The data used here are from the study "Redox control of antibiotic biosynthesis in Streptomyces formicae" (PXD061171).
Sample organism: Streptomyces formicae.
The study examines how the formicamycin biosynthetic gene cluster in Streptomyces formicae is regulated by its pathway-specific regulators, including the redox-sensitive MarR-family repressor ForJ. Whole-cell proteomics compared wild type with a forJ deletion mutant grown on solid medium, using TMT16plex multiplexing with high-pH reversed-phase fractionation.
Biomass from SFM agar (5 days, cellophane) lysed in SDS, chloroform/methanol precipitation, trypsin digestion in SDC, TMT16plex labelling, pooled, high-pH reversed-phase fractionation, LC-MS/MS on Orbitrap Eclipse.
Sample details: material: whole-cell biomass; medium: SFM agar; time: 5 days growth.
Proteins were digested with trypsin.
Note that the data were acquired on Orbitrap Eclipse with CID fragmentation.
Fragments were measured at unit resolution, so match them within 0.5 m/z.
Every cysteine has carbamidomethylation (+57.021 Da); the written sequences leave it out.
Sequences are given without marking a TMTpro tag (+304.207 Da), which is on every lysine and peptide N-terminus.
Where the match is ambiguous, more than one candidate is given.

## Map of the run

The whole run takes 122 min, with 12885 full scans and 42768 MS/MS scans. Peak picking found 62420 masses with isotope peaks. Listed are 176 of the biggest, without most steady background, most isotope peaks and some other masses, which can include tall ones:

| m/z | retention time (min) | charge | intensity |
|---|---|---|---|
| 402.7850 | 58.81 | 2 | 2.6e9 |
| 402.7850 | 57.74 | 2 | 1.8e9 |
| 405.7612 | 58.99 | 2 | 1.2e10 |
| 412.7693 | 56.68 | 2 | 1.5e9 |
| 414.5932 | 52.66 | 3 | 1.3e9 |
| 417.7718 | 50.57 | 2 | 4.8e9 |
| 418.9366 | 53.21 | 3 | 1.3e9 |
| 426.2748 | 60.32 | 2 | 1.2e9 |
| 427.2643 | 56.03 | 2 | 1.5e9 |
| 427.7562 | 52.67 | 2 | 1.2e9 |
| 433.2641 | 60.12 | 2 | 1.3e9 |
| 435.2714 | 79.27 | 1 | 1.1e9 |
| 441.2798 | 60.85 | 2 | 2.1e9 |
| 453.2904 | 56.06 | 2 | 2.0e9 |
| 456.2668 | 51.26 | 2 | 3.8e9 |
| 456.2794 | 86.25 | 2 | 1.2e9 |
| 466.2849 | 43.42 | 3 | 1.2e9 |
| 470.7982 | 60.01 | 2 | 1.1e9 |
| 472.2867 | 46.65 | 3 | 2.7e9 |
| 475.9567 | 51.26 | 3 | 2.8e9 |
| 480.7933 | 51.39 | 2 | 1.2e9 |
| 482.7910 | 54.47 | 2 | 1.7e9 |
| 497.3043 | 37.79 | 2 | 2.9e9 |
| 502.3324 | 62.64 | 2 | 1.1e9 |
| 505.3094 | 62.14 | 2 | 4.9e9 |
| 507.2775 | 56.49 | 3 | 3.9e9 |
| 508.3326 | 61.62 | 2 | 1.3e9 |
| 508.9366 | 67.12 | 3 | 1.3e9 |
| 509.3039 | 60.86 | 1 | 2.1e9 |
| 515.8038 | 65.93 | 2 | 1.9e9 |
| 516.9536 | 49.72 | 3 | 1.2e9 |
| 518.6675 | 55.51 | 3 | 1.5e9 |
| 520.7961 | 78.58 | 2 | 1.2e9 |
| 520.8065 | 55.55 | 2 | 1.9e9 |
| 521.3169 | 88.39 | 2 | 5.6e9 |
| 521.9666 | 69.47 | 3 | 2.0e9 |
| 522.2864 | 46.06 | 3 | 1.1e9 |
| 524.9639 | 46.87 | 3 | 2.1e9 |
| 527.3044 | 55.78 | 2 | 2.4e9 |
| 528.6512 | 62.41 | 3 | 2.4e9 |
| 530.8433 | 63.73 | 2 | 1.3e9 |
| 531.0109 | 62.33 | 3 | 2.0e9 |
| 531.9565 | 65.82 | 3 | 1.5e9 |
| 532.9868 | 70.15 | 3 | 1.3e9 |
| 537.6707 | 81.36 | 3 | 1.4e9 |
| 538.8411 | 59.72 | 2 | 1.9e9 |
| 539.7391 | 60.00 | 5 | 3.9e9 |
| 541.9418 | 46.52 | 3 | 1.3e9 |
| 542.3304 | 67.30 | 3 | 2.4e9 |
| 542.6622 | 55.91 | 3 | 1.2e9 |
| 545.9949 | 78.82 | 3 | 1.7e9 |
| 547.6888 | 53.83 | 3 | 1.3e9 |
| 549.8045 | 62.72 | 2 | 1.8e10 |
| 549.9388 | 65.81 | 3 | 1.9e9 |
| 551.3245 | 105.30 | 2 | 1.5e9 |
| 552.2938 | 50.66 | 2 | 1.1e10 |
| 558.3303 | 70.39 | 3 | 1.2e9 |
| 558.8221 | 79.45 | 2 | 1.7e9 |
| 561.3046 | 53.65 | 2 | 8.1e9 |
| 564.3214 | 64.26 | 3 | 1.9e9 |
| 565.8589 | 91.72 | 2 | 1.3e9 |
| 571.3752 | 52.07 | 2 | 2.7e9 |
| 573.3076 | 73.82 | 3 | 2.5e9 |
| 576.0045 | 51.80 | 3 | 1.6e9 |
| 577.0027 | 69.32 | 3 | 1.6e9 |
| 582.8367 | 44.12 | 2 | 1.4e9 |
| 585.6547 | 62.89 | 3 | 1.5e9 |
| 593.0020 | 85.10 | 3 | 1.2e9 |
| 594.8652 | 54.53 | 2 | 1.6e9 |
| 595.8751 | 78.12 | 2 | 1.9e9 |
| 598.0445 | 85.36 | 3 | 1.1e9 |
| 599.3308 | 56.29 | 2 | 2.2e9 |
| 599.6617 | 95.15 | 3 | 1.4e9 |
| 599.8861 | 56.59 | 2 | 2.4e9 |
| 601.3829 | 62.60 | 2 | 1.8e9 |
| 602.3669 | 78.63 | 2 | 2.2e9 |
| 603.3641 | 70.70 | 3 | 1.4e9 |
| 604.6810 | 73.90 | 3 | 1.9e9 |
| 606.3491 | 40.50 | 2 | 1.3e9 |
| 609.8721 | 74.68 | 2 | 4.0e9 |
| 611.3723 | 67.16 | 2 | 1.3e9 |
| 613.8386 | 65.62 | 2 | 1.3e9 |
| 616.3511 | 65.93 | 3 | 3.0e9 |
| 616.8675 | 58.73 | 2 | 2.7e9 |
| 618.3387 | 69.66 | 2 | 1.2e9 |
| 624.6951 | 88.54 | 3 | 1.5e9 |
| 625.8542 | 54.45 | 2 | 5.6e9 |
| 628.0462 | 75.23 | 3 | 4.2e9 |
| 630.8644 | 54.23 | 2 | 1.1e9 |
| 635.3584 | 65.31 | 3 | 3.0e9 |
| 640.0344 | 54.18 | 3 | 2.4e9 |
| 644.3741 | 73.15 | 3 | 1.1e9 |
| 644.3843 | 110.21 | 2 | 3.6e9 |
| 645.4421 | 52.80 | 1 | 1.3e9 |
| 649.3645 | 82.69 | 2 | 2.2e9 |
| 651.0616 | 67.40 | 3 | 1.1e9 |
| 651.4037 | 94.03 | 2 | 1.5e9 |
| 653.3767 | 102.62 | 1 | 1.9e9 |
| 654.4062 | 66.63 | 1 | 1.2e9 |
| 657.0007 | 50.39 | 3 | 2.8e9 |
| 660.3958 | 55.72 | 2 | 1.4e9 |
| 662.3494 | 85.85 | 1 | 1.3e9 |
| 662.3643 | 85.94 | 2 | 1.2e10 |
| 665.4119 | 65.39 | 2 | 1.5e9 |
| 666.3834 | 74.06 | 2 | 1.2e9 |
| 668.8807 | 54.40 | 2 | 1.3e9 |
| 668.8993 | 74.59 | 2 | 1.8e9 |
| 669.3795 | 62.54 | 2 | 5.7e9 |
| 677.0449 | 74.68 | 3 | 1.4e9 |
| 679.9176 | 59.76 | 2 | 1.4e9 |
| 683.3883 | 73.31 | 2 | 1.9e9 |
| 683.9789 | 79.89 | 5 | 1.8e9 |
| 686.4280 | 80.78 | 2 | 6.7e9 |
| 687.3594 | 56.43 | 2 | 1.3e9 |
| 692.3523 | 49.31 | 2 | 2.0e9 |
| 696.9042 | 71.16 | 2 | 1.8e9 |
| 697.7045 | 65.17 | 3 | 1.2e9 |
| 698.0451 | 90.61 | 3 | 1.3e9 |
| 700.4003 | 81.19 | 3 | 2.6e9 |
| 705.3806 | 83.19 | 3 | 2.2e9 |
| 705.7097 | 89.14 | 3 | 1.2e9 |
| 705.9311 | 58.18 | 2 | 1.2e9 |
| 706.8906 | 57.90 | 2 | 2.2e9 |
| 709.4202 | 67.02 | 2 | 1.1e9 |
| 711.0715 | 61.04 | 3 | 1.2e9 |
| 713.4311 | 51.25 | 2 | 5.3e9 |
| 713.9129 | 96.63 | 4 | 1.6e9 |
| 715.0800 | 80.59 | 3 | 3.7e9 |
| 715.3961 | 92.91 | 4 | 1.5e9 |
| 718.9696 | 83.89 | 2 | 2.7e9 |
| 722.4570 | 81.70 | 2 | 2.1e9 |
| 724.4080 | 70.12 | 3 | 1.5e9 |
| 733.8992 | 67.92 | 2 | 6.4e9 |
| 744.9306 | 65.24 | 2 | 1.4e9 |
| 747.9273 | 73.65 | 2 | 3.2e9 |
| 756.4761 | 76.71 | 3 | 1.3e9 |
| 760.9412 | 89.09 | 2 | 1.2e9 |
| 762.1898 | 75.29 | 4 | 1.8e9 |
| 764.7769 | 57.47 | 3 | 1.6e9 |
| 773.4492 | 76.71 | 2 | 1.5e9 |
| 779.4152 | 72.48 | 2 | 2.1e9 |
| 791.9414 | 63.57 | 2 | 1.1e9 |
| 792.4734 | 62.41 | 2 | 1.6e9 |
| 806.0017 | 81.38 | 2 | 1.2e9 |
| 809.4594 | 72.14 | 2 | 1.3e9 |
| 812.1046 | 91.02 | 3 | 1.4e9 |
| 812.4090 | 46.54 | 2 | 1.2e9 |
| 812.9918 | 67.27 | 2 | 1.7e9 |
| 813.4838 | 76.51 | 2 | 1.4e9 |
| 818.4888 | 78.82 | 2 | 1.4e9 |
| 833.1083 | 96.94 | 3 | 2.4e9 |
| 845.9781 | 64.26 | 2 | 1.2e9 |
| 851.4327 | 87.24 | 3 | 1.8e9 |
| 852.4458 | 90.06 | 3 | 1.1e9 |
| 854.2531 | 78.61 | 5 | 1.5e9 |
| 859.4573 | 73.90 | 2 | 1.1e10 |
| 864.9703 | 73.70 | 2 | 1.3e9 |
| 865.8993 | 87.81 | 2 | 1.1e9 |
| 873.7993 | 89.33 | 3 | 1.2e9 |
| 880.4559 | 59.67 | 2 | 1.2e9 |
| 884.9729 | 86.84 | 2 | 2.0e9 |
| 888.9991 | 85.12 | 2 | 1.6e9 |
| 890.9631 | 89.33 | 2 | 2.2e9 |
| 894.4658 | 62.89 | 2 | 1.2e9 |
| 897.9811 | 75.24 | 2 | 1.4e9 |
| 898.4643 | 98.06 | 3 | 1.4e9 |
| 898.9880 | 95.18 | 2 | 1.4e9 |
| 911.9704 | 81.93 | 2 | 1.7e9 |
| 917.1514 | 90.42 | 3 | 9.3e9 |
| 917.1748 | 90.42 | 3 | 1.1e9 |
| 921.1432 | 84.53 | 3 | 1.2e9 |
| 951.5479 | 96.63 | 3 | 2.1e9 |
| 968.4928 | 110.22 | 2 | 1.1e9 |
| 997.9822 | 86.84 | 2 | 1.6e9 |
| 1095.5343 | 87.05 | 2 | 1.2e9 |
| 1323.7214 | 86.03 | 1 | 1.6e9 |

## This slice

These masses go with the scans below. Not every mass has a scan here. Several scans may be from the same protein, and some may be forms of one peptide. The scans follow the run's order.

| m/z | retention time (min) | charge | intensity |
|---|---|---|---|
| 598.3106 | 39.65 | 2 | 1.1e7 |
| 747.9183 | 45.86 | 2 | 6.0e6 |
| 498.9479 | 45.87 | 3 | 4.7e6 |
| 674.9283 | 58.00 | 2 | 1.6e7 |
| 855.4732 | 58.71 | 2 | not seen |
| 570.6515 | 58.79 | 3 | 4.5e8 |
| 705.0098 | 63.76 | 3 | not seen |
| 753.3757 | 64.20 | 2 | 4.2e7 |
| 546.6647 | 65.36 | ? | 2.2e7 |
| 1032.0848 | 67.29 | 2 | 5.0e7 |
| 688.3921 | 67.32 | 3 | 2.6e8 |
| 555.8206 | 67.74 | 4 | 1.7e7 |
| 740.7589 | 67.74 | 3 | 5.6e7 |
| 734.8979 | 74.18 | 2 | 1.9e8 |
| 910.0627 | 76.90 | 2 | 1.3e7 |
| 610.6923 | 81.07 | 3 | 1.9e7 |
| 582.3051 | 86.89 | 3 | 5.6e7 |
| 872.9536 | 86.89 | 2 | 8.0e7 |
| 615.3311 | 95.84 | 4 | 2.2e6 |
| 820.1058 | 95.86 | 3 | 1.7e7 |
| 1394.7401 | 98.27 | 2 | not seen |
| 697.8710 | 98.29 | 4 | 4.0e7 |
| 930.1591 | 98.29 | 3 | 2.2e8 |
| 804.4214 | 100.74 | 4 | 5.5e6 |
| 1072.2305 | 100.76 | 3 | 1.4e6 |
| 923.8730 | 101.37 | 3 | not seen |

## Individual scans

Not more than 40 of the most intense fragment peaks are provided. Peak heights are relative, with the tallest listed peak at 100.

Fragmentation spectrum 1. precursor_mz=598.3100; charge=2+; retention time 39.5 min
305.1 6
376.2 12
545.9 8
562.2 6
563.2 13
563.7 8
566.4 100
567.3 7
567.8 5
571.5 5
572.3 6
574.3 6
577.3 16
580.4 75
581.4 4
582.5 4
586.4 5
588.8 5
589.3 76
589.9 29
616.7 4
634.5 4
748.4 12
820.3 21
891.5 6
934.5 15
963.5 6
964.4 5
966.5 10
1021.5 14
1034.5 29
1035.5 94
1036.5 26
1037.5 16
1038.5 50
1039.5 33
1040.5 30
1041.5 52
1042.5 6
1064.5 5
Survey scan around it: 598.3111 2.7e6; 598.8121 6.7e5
Match: ASNGGGWSR, probability 99%
What each peak is: y_5 (562.2), y_8 (820.3), b_1 (376.2), b_3 (577.3), b_4 (634.5), b_6 (748.4), b_7 (934.5), b_8 (1021.5), p-H2O 2+ (589.3)

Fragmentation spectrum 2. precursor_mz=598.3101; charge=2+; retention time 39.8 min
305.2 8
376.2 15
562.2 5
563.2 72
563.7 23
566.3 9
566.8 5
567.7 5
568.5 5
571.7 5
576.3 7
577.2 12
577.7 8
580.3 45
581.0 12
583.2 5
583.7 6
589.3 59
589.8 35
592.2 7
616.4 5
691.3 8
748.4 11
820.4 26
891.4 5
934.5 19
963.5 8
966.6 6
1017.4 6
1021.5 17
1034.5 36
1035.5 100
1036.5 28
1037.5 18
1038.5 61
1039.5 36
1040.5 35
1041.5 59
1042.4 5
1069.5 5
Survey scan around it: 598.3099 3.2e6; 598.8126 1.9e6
Same precursor as scan 1 and at about the same time. The peaks in common include that scan's b_1, b_3, b_6, b_7, b_8, y_5 and y_8.
Match: ASNGGGWSR, probability 99%
What each peak is: y_5 (562.2), y_8 (820.4), b_1 (376.2), b_3 (577.2), b_5 (691.3), b_6 (748.4), b_7 (934.5), b_8 (1021.5), b_4-H2O (616.4), p-H2O 2+ (589.3)

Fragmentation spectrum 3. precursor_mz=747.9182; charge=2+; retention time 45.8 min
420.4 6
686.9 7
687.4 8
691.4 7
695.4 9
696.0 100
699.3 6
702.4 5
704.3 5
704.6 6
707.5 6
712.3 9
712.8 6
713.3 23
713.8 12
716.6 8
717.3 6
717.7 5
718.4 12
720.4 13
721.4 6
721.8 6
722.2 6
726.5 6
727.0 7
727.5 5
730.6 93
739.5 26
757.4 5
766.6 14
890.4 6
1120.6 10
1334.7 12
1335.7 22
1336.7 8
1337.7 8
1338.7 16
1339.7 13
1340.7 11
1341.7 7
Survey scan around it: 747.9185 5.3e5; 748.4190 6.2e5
Match: ATESTSYK, probability 60%
What each peak is: no assignments

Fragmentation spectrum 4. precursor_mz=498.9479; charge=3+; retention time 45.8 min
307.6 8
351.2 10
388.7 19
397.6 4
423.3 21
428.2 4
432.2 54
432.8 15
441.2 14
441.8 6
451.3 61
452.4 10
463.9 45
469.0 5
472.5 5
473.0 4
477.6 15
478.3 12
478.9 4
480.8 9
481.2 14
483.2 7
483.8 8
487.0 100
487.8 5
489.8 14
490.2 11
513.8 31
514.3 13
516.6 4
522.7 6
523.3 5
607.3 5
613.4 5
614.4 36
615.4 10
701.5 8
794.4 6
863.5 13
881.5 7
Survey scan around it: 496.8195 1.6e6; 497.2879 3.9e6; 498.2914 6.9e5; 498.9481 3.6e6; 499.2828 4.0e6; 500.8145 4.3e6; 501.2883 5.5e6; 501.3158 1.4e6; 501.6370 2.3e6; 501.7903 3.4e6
Match: ATESTSYK, probability 98%
What each peak is: y_1 (451.3), y_2 (614.4), y_2 2+ (307.6), y_3 (701.5), y_3 2+ (351.2), b_5 (794.4), b_6 (881.5), b_6 2+ (441.2), b_7 2+ (522.7), b_5-H2O 2+ (388.7), b_6-H2O (863.5), b_6-H2O 2+ (432.2), b_7-H2O 2+ (513.8), y_1 isotope (452.4), y_2 isotope (615.4)

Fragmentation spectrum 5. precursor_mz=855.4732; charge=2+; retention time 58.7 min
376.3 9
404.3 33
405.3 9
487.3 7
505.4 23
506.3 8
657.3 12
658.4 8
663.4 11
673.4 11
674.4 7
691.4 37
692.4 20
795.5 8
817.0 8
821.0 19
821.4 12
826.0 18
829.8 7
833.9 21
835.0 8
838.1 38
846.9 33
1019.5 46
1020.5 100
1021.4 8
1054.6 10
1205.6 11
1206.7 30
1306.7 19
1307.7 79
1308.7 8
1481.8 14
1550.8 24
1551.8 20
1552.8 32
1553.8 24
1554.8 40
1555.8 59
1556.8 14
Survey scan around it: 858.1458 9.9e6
Match: VTWPAGHGPVAGTR, probability 90%
What each peak is: y_7 (657.3), y_11 (1019.5), y_12 (1205.6), b_2 (505.4), b_3 (691.4), b_2-H2O (487.3), b_3-H2O (673.4), a_1 (376.3), a_3 (663.4), y_4 or b_1 (404.3), b_10 or y_13 (1306.7), p-H2O 2+ (846.9), b_2 isotope (506.3), b_3 isotope (692.4)

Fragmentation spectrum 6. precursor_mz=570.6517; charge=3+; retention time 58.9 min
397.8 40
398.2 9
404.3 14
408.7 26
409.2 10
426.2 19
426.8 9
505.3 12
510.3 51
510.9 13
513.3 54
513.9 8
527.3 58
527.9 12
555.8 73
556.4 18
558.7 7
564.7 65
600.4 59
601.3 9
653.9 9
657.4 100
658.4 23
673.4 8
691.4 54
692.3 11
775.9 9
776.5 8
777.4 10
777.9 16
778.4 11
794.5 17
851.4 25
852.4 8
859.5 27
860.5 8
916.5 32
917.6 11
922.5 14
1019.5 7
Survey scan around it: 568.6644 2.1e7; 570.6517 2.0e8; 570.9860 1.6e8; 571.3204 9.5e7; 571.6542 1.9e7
Same neutral mass as scan 5, in a different charge state and at about the same time. Shared peaks include scan 5's b_2, b_3, y_7 and y_11.
Match: VTWPAGHGPVAGTR, probability 99%
What each peak is: y_6 (600.4), y_7 (657.4), y_8 (794.5), y_8 2+ (397.8), y_9 (851.4), y_9 2+ (426.2), y_10 (922.5), y_11 (1019.5), y_11 2+ (510.3), b_2 (505.3), b_3 (691.4), b_5 (859.5), b_6 (916.5), b_7 2+ (527.3), b_8 2+ (555.8), y_8-H2O (776.5), y_8-NH3 (777.4), b_3-H2O (673.4), y_4 or b_1 (404.3), b_10 2+ or y_13 2+ (653.9), p-H2O 3+ (564.7), y_6 isotope (601.3), y_7 isotope (658.4), b_3 isotope (692.3), y_9 isotope (852.4), b_5 isotope (860.5), b_6 isotope (917.6)

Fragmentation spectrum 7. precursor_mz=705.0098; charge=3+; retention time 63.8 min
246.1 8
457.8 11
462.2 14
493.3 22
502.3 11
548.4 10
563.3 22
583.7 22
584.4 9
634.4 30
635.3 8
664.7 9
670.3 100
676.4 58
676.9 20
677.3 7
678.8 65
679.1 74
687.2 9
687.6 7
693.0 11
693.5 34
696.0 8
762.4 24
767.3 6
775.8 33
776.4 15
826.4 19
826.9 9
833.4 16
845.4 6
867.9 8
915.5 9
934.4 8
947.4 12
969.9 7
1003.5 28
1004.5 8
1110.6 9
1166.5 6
Match: TYFESAYNAQATTDAR, probability 99%
What each peak is: y_2 (246.1), y_4 (462.2), y_5 (563.3), y_6 (634.4), y_7 (762.4), y_8 (833.4), y_9 (947.4), y_10 (1110.6), b_6 (1003.5), b_6 2+ (502.3), b_7 (1166.5), b_9 2+ (676.4), b_11 2+ (775.8), b_12 2+ (826.4), b_14 2+ (934.4), b_15 2+ (969.9), b_5-NH3 (915.5), b_13-H2O 2+ (867.9), y_6 isotope (635.3), b_6 isotope (1004.5)

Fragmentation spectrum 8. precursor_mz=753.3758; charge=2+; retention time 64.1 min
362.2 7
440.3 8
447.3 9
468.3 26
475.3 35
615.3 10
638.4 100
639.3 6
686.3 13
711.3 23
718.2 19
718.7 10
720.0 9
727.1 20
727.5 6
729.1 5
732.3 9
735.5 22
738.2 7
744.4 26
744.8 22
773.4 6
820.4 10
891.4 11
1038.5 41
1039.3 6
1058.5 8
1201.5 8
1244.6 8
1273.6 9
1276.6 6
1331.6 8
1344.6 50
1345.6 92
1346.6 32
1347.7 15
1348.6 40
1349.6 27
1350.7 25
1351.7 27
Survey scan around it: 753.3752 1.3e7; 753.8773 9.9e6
Compared with scan 2, the neutral mass is about 310.13 Da heavier. The peaks in common include scan 2's y_8. Shifted by that mass: scan 2's b_1 to 686.3 (b_3 here), b_6 to 1058.5 (b_8 here), b_7 to 1244.6 (b_9 here), b_8 to 1331.6 (b_10 here).
Match: YFASNGGGWSR, probability 99%
What each peak is: y_8 (820.4), y_9 (891.4), y_10 (1038.5), b_1 (468.3), b_2 (615.3), b_3 (686.3), b_4 (773.4), b_8 (1058.5), b_9 (1244.6), b_10 (1331.6), a_1 (440.3), p-H2O 2+ (744.4), y_10 isotope (1039.3)

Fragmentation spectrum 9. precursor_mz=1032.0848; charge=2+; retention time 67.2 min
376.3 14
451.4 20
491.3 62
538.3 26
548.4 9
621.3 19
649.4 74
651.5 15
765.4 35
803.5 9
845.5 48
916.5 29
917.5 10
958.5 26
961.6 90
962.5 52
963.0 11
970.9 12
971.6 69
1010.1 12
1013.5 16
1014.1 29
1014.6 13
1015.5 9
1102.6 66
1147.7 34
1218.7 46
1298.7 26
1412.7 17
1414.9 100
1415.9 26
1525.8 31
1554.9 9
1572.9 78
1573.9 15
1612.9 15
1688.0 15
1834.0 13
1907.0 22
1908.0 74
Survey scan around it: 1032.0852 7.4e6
Match: ADGTPVADAPVNLSK, probability 99%
What each peak is: y_1 (451.4), y_2 (538.3), y_3 (651.5), y_4 (765.4), y_6 (961.6), y_8 (1147.7), y_9 (1218.7), y_11 (1414.9), y_13 (1572.9), y_14 (1688.0), b_1 (376.3), b_2 (491.3), b_3 (548.4), b_4 (649.4), b_6 (845.5), b_7 (916.5), b_9 (1102.6), b_11 (1298.7), b_12 (1412.7), b_13 (1525.8), b_14 (1612.9), y_13-H2O (1554.9), b_8-H2O (1013.5), a_4 (621.3), b_7 isotope (917.5), y_6 isotope (962.5), y_11 isotope (1415.9), y_13 isotope (1573.9)

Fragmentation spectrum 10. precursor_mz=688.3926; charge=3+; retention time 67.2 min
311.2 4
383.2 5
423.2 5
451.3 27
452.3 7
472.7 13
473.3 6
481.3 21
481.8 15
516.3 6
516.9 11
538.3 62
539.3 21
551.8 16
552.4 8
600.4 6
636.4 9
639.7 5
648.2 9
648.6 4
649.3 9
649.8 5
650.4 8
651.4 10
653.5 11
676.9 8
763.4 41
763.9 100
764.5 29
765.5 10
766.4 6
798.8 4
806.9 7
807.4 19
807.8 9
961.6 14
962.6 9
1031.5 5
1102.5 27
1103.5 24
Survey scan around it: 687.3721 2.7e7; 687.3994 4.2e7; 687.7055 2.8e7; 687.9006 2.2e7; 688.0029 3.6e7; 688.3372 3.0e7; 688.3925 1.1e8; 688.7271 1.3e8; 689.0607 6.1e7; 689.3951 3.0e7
The same neutral mass as scan 9, in a different charge state and at about the same time. Recurring here: that scan's b_9, y_1, y_2, y_3 and y_6.
Match: ADGTPVADAPVNLSK, probability 99%
What each peak is: y_1 (451.3), y_2 (538.3), y_3 (651.4), y_4 2+ (383.2), y_6 (961.6), y_6 2+ (481.3), y_7 2+ (516.9), b_6 2+ (423.2), b_8 (1031.5), b_8 2+ (516.3), b_9 (1102.5), b_9 2+ (551.8), b_10 2+ (600.4), b_11 2+ (649.8), b_13 2+ (763.9), b_14 2+ (807.4), b_2-H2O (473.3), y_1 isotope (452.3), y_2 isotope (539.3), y_6 isotope (962.6), b_9 isotope (1103.5)

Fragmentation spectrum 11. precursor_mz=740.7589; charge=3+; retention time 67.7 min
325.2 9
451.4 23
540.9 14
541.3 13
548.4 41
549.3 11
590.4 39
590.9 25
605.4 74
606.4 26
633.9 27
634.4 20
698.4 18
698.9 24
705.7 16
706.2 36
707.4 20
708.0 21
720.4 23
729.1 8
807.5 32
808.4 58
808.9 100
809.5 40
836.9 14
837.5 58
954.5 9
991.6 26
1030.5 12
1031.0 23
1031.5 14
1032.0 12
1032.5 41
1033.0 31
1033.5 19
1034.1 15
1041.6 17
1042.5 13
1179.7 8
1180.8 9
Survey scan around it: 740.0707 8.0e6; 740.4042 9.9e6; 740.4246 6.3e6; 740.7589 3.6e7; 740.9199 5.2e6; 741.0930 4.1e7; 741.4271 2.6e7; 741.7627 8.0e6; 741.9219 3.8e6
Match: RPAGSPPLVSFSDGPK, probability 99%
What each peak is: y_1 (451.4), y_2 (548.4), y_3 (605.4), y_4 (720.4), y_5 (807.5), y_6 (954.5), y_7 (1041.6), b_8 2+ (540.9), b_9 (1179.7), b_9 2+ (590.4), b_10 2+ (633.9), b_13 2+ (808.9), b_14 2+ (836.9), y_2 isotope (549.3), y_3 isotope (606.4), y_7 isotope (1042.5)

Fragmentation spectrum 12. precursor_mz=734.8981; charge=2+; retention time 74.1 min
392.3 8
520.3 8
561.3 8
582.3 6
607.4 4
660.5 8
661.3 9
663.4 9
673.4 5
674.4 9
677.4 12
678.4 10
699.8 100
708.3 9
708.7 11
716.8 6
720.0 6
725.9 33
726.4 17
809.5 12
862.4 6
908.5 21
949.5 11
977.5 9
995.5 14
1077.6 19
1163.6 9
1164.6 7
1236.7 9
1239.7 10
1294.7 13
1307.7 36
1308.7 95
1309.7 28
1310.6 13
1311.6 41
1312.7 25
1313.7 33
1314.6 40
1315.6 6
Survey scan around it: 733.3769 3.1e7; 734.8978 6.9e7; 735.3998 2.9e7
Match: SQSAMVSWIR, probability 99%
What each peak is: y_4 (561.3), y_7 (862.4), y_8 (949.5), y_9 (1077.6), b_1 (392.3), b_2 (520.3), b_3 (607.4), b_4 (678.4), b_5 (809.5), b_6 (908.5), b_7 (995.5), b_9 (1294.7), b_4-NH3 (661.3), b_7-H2O (977.5), b_8-H2O (1163.6), y_5 or b_4-H2O (660.5), p-H2O 2+ (725.9)

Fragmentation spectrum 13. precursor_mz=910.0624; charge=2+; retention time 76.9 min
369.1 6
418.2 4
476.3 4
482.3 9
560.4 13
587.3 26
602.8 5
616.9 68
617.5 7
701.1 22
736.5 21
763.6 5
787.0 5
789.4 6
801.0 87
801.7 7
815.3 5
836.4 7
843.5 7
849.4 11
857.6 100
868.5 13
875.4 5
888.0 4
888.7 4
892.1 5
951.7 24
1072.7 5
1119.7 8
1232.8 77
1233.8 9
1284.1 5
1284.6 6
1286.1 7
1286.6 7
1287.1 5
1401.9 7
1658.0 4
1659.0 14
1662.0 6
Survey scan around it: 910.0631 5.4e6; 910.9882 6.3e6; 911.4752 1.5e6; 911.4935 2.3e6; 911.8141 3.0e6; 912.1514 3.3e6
Match: LTKPAIPAAELS, probability 99%
What each peak is: y_6 (587.3), y_9 (868.5), y_11 (1401.9), b_1 (418.2), b_3 (951.7), b_5 (1119.7), b_6 (1232.8), b_6 2+ (616.9), b_8 2+ (701.1), b_9 2+ (736.5), b_10 2+ (801.0), b_11 2+ (857.6), b_6 isotope (1233.8)

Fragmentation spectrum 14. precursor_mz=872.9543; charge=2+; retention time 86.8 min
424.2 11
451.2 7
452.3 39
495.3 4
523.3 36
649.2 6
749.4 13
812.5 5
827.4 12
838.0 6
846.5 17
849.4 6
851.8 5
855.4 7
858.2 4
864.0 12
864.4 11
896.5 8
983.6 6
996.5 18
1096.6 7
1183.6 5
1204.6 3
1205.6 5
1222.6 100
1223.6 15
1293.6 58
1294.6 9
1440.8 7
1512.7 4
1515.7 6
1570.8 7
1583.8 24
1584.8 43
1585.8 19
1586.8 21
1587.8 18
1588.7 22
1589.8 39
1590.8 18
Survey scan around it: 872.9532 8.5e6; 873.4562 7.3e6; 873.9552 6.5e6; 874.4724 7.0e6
Match: FAPEFSLSCLNR, probability 99%
What each peak is: y_5 (649.2), y_7 (849.4), y_8 (996.5), y_10 (1222.6), y_11 (1293.6), b_1 (452.3), b_2 (523.3), b_4 (749.4), b_5 (896.5), b_6 (983.6), b_7 (1096.6), b_8 (1183.6), b_11 (1570.8), y_10-H2O (1204.6), y_10-NH3 (1205.6), a_1 (424.2), a_2 (495.3), p-H2O 2+ (864.0), y_10 isotope (1223.6), y_11 isotope (1294.6)

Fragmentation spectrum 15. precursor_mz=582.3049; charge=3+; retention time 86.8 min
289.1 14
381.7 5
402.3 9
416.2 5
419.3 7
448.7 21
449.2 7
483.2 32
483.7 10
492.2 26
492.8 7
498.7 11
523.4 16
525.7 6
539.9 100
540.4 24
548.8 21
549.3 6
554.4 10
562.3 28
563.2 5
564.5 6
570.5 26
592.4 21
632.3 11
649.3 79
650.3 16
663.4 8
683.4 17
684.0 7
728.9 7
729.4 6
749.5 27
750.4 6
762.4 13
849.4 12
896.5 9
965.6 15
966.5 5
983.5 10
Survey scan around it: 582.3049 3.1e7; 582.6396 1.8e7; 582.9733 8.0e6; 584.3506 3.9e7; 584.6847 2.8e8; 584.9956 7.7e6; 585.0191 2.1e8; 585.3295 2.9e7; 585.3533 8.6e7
The same neutral mass as scan 14, at another charge and at about the same time. The peaks in common include that scan's b_2, b_4, b_5, b_6, y_5 and y_7.
Match: FAPEFSLSCLNR, probability 99%
What each peak is: y_2 (289.1), y_3 (402.3), y_4 (562.3), y_5 (649.3), y_6 (762.4), y_6 2+ (381.7), y_7 (849.4), y_8 2+ (498.7), b_2 (523.4), b_4 (749.5), b_5 (896.5), b_6 (983.5), b_6 2+ (492.2), b_7 2+ (548.8), b_10 2+ (728.9), y_5-NH3 (632.3), y_7-H2O 2+ (416.2), y_9-H2O 2+ (554.4), b_6-H2O (965.6), b_6-H2O 2+ (483.2), b_7-H2O 2+ (539.9), b_9-H2O 2+ (663.4), a_3 or b_8 2+ (592.4), y_5 isotope (650.3), b_4 isotope (750.4), b_6-H2O isotope (966.5)

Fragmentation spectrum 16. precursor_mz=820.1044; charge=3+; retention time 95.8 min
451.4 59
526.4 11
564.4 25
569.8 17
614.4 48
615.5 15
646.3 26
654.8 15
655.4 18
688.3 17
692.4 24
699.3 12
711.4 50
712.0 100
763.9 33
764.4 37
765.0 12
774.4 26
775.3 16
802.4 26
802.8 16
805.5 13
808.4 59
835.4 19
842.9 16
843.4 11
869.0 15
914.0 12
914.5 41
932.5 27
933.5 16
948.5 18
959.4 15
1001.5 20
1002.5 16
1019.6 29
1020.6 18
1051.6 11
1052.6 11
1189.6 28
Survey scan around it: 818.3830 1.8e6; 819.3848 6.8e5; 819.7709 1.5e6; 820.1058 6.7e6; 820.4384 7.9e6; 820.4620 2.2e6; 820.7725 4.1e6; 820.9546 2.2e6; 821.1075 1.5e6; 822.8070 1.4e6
Match: VYLEEISSTLSGTCYK, probability 90%
What each peak is: y_1 (451.4), y_2 (614.4), y_3 (774.4), y_5 (932.5), y_6 (1019.6), b_6 (1051.6), b_11 2+ (764.4), b_13 2+ (842.9), b_10-H2O 2+ (711.4), b_14-H2O 2+ (914.0), y_2 isotope (615.5), y_3 isotope (775.3), y_5 isotope (933.5), y_6 isotope (1020.6)

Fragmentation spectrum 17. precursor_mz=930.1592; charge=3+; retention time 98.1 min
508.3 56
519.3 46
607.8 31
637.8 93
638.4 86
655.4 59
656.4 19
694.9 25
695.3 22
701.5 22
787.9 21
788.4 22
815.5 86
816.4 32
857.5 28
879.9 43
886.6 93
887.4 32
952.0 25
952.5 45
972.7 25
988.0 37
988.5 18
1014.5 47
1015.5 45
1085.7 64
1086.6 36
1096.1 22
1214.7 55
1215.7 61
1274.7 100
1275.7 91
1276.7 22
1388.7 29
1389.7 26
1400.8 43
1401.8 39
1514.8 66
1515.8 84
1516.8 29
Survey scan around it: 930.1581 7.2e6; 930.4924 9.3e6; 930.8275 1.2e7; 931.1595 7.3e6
Match: TLPGALDIEWNPYGAACFGK, probability 99%
What each peak is: y_2 (508.3), y_3 (655.4), y_4 (815.5), y_5 (886.6), y_7 (1014.5), y_9 (1274.7), y_9 2+ (637.8), y_10 (1388.7), y_10 2+ (694.9), y_11 2+ (788.4), b_2 (519.3), b_6 (857.5), b_7 (972.7), b_8 (1085.7), b_9 (1214.7), b_10 (1400.8), b_11 (1514.8), b_15 2+ (952.5), b_16 2+ (988.0), y_3 isotope (656.4), y_4 isotope (816.4), y_5 isotope (887.4), b_8 isotope (1086.6), y_9 isotope (1275.7), y_10 isotope (1389.7), b_10 isotope (1401.8)

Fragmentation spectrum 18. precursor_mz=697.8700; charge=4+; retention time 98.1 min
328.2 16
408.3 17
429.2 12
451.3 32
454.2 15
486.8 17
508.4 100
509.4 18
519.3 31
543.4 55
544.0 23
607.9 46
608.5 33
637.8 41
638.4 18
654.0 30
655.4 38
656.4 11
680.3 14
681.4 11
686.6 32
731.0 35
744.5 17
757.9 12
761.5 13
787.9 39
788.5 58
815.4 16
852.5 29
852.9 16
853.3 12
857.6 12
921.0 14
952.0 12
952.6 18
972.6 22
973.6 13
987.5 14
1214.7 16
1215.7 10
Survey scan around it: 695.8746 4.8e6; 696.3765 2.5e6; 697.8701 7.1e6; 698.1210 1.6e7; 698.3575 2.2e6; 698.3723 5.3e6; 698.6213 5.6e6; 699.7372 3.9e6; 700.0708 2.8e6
Same neutral mass as scan 17, at another charge and at about the same time. The peaks in common include scan 17's b_7, b_9, b_16 2+, y_2, y_3, y_4, y_9 2+ and y_11 2+.
Match: TLPGALDIEWNPYGAACFGK, probability 99%
What each peak is: y_1 (451.3), y_2 (508.4), y_3 (655.4), y_3 2+ (328.2), y_4 (815.4), y_4 2+ (408.3), y_9 2+ (637.8), y_11 2+ (787.9), y_12 2+ (852.5), b_2 (519.3), b_5 (744.5), b_6 (857.6), b_7 (972.6), b_7 2+ (486.8), b_8 2+ (543.4), b_9 (1214.7), b_9 2+ (607.9), b_11 2+ (757.9), b_15 2+ (952.0), b_16 2+ (987.5), y_2 isotope (509.4), y_3 isotope (656.4), b_7 isotope (973.6), b_9 isotope (1215.7)

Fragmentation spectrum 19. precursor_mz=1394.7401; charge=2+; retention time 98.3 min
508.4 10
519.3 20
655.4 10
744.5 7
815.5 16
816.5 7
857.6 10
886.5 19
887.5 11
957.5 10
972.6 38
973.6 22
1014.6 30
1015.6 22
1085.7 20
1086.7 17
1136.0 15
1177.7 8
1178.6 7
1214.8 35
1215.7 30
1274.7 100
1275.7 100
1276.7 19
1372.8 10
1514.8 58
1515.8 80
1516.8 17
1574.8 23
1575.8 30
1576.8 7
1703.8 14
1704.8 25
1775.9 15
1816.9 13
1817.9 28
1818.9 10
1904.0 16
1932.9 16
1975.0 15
Same neutral mass as scan 17, in a different charge state and at about the same time. Recurring here: scan 17's b_8, b_9, b_11, y_2, y_4, y_5, y_7 and y_9.
Match: TLPGALDIEWNPYGAACFGK, probability 99%
What each peak is: y_2 (508.4), y_4 (815.5), y_5 (886.5), y_6 (957.5), y_7 (1014.6), y_8 (1177.7), y_9 (1274.7), y_11 (1574.8), y_12 (1703.8), y_13 (1816.9), y_18 2+ (1136.0), b_2 (519.3), b_5 (744.5), b_6 (857.6), b_7 (972.6), b_8 (1085.7), b_9 (1214.8), b_11 (1514.8), a_10 (1372.8), y_3 or b_4-H2O (655.4), y_4 isotope (816.5), y_5 isotope (887.5), b_7 isotope (973.6), y_7 isotope (1015.6), b_8 isotope (1086.7), y_8 isotope (1178.6), b_9 isotope (1215.7), y_9 isotope (1275.7)

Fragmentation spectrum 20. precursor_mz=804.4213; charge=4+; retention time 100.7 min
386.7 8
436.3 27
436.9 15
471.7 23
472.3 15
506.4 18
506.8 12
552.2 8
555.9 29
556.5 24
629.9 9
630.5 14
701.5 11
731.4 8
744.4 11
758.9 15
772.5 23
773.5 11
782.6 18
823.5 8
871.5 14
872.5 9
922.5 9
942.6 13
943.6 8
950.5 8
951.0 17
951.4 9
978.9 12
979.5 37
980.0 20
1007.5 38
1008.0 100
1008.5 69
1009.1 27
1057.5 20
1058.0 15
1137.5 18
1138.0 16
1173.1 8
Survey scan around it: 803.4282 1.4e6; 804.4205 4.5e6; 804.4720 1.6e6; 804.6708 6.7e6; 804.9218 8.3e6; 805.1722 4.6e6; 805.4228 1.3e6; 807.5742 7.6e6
Match: LPDAAVACVGGGSNAIGLFHAFIPDADVR, probability 85%
What each peak is: y_17 2+ (922.5), y_18 2+ (951.0), y_19 2+ (978.9), y_20 2+ (1007.5), y_21 2+ (1057.5), y_22 2+ (1137.5), b_3 (630.5), b_4 (701.5), b_5 (772.5), b_6 (871.5), b_7 (942.6), b_8 2+ (552.2), b_5 isotope (773.5), b_6 isotope (872.5), b_7 isotope (943.6)

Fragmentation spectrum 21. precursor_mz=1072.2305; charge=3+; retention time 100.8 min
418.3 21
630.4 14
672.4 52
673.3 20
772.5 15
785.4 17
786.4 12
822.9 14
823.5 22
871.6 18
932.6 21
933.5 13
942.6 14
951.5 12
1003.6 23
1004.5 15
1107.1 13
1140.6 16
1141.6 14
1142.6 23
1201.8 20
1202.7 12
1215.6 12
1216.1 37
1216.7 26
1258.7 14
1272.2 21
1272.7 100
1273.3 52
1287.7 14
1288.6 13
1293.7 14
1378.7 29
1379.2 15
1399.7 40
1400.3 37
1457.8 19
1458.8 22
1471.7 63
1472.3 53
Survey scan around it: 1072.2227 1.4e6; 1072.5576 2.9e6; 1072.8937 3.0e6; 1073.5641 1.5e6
Same neutral mass as scan 20, in a different charge state and at about the same time. The peaks in common include scan 20's b_3, b_5, b_6 and b_7.
Match: LPDAAVACVGGGSNAIGLFHAFIPDADVR, probability 90%
What each peak is: y_6 (672.4), y_7 (785.4), y_8 (932.6), y_9 (1003.6), y_10 (1140.6), y_11 (1287.7), y_13 (1457.8), y_28 2+ (1399.7), b_1 (418.3), b_3 (630.4), b_5 (772.5), b_6 (871.6), b_7 (942.6), b_9 (1201.8), b_10 (1258.7), b_15 2+ (822.9), b_20 2+ (1107.1), b_22 2+ (1215.6), b_23 2+ (1272.7), b_25 2+ (1378.7), b_27 2+ (1471.7), y_6 isotope (673.3), y_8 isotope (933.5), y_9 isotope (1004.5), y_10 isotope (1141.6), b_9 isotope (1202.7), y_11 isotope (1288.6)

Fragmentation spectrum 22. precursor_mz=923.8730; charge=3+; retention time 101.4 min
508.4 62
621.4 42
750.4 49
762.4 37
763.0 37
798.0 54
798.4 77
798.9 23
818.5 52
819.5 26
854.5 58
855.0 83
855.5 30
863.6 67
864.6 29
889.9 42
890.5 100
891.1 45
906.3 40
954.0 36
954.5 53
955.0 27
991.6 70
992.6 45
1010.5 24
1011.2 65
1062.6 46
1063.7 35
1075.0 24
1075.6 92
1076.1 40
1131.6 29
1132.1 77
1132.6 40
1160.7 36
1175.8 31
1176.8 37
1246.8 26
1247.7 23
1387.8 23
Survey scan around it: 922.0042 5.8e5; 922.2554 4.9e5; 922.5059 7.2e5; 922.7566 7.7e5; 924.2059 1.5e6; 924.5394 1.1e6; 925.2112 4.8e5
Match: TEGIIPAIESAHALAGALELGK, probability 45%; TEGIIPAIESAHALAGALEIGK, probability 45%
What each peak is, taking the likeliest candidate: y_2 (508.4), y_3 (621.4), y_4 (750.4), y_5 (863.6), y_7 (991.6), y_8 (1062.6), y_9 (1175.8), y_10 (1246.8), b_5 (818.5), b_12 2+ (762.4), b_13 2+ (798.4), b_14 2+ (855.0), b_15 2+ (890.5), b_17 2+ (954.5), b_18 2+ (1010.5), b_19 2+ (1075.6), b_20 2+ (1132.1), b_5 isotope (819.5), y_5 isotope (864.6), y_7 isotope (992.6), y_8 isotope (1063.7), y_10 isotope (1247.7)

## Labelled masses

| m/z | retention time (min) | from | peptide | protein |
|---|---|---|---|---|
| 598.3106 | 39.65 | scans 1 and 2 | ASNGGGWSR | Lysozyme (A0A291QFQ6) |
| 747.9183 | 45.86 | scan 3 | ATESTSYK (uncertain) | Lysozyme (A0A291QFQ6), if the peptide is right |
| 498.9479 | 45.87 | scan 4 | ATESTSYK | Lysozyme (A0A291QFQ6) |
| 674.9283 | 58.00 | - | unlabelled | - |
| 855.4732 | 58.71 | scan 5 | VTWPAGHGPVAGTR | Acyl carrier protein (A0A291QMS7) |
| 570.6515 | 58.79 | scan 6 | VTWPAGHGPVAGTR | Acyl carrier protein (A0A291QMS7) |
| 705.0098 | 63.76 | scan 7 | TYFESAYNAQATTDAR | Acyl carrier protein (A0A291QMS7) |
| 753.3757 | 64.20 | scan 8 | YFASNGGGWSR | Lysozyme (A0A291QFQ6) |
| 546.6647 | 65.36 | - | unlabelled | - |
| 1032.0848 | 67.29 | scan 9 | ADGTPVADAPVNLSK | Acyl carrier protein (A0A291QMS7) |
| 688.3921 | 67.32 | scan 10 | ADGTPVADAPVNLSK | Acyl carrier protein (A0A291QMS7) |
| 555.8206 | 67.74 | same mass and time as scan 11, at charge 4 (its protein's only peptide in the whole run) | RPAGSPPLVSFSDGPK | Phosphate ABC transporter, periplasmic phosphate-binding protein PstS (A0A291QCR3) (rests on one peptide) |
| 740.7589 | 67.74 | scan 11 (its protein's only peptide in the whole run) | RPAGSPPLVSFSDGPK | Phosphate ABC transporter, periplasmic phosphate-binding protein PstS (A0A291QCR3) (rests on one peptide) |
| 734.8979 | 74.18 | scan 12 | SQSAMVSWIR | Lysozyme (A0A291QFQ6) |
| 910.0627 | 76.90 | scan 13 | LTKPAIPAAELS | Desferrioxamine E biosynthesis protein DesD, Siderophore synthetase superfamily, group C, Siderophore synthetase component, ligase (A0A291Q8I5) |
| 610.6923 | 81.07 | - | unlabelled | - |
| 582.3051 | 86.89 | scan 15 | FAPEFSLSCLNR | Desferrioxamine E biosynthesis protein DesD, Siderophore synthetase superfamily, group C, Siderophore synthetase component, ligase (A0A291Q8I5) |
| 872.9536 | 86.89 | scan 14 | FAPEFSLSCLNR | Desferrioxamine E biosynthesis protein DesD, Siderophore synthetase superfamily, group C, Siderophore synthetase component, ligase (A0A291Q8I5) |
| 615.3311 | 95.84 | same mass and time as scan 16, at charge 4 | VYLEEISSTLSGTCYK | Desferrioxamine E biosynthesis protein DesD, Siderophore synthetase superfamily, group C, Siderophore synthetase component, ligase (A0A291Q8I5) |
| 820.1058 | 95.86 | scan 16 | VYLEEISSTLSGTCYK | Desferrioxamine E biosynthesis protein DesD, Siderophore synthetase superfamily, group C, Siderophore synthetase component, ligase (A0A291Q8I5) |
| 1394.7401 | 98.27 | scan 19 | TLPGALDIEWNPYGAACFGK | Lysozyme (A0A291QFQ6) |
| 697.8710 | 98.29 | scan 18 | TLPGALDIEWNPYGAACFGK | Lysozyme (A0A291QFQ6) |
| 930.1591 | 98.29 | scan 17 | TLPGALDIEWNPYGAACFGK | Lysozyme (A0A291QFQ6) |
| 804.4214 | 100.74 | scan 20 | LPDAAVACVGGGSNAIGLFHAFIPDADVR | - |
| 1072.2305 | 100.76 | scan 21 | LPDAAVACVGGGSNAIGLFHAFIPDADVR | - |
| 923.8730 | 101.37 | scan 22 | TEGIIPAIESAHALAGALELGK (I or L uncertain) | trpB |

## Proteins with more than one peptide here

- Scans 1, 2, 4, 8, 12, 17, 18 and 19: 5 peptides of Lysozyme (KY5_5424c, A0A291QFQ6). These scans cover residues 99-106, 143-153 and 157-186 of its 275 residues. Scan 3 may belong here too.
- Scans 5, 6, 7, 9 and 10: 3 peptides of Acyl carrier protein (KY5_7991, A0A291QMS7). These scans cover residues 84-98, 210-223 and 228-243 of its 286 residues.
- Scans 13, 14, 15 and 16: 3 peptides of Desferrioxamine E biosynthesis protein DesD, Siderophore synthetase superfamily, group C, Siderophore synthetase component, ligase (KY5_2924, A0A291Q8I5). These scans cover residues 109-136 and 547-558 of its 588 residues.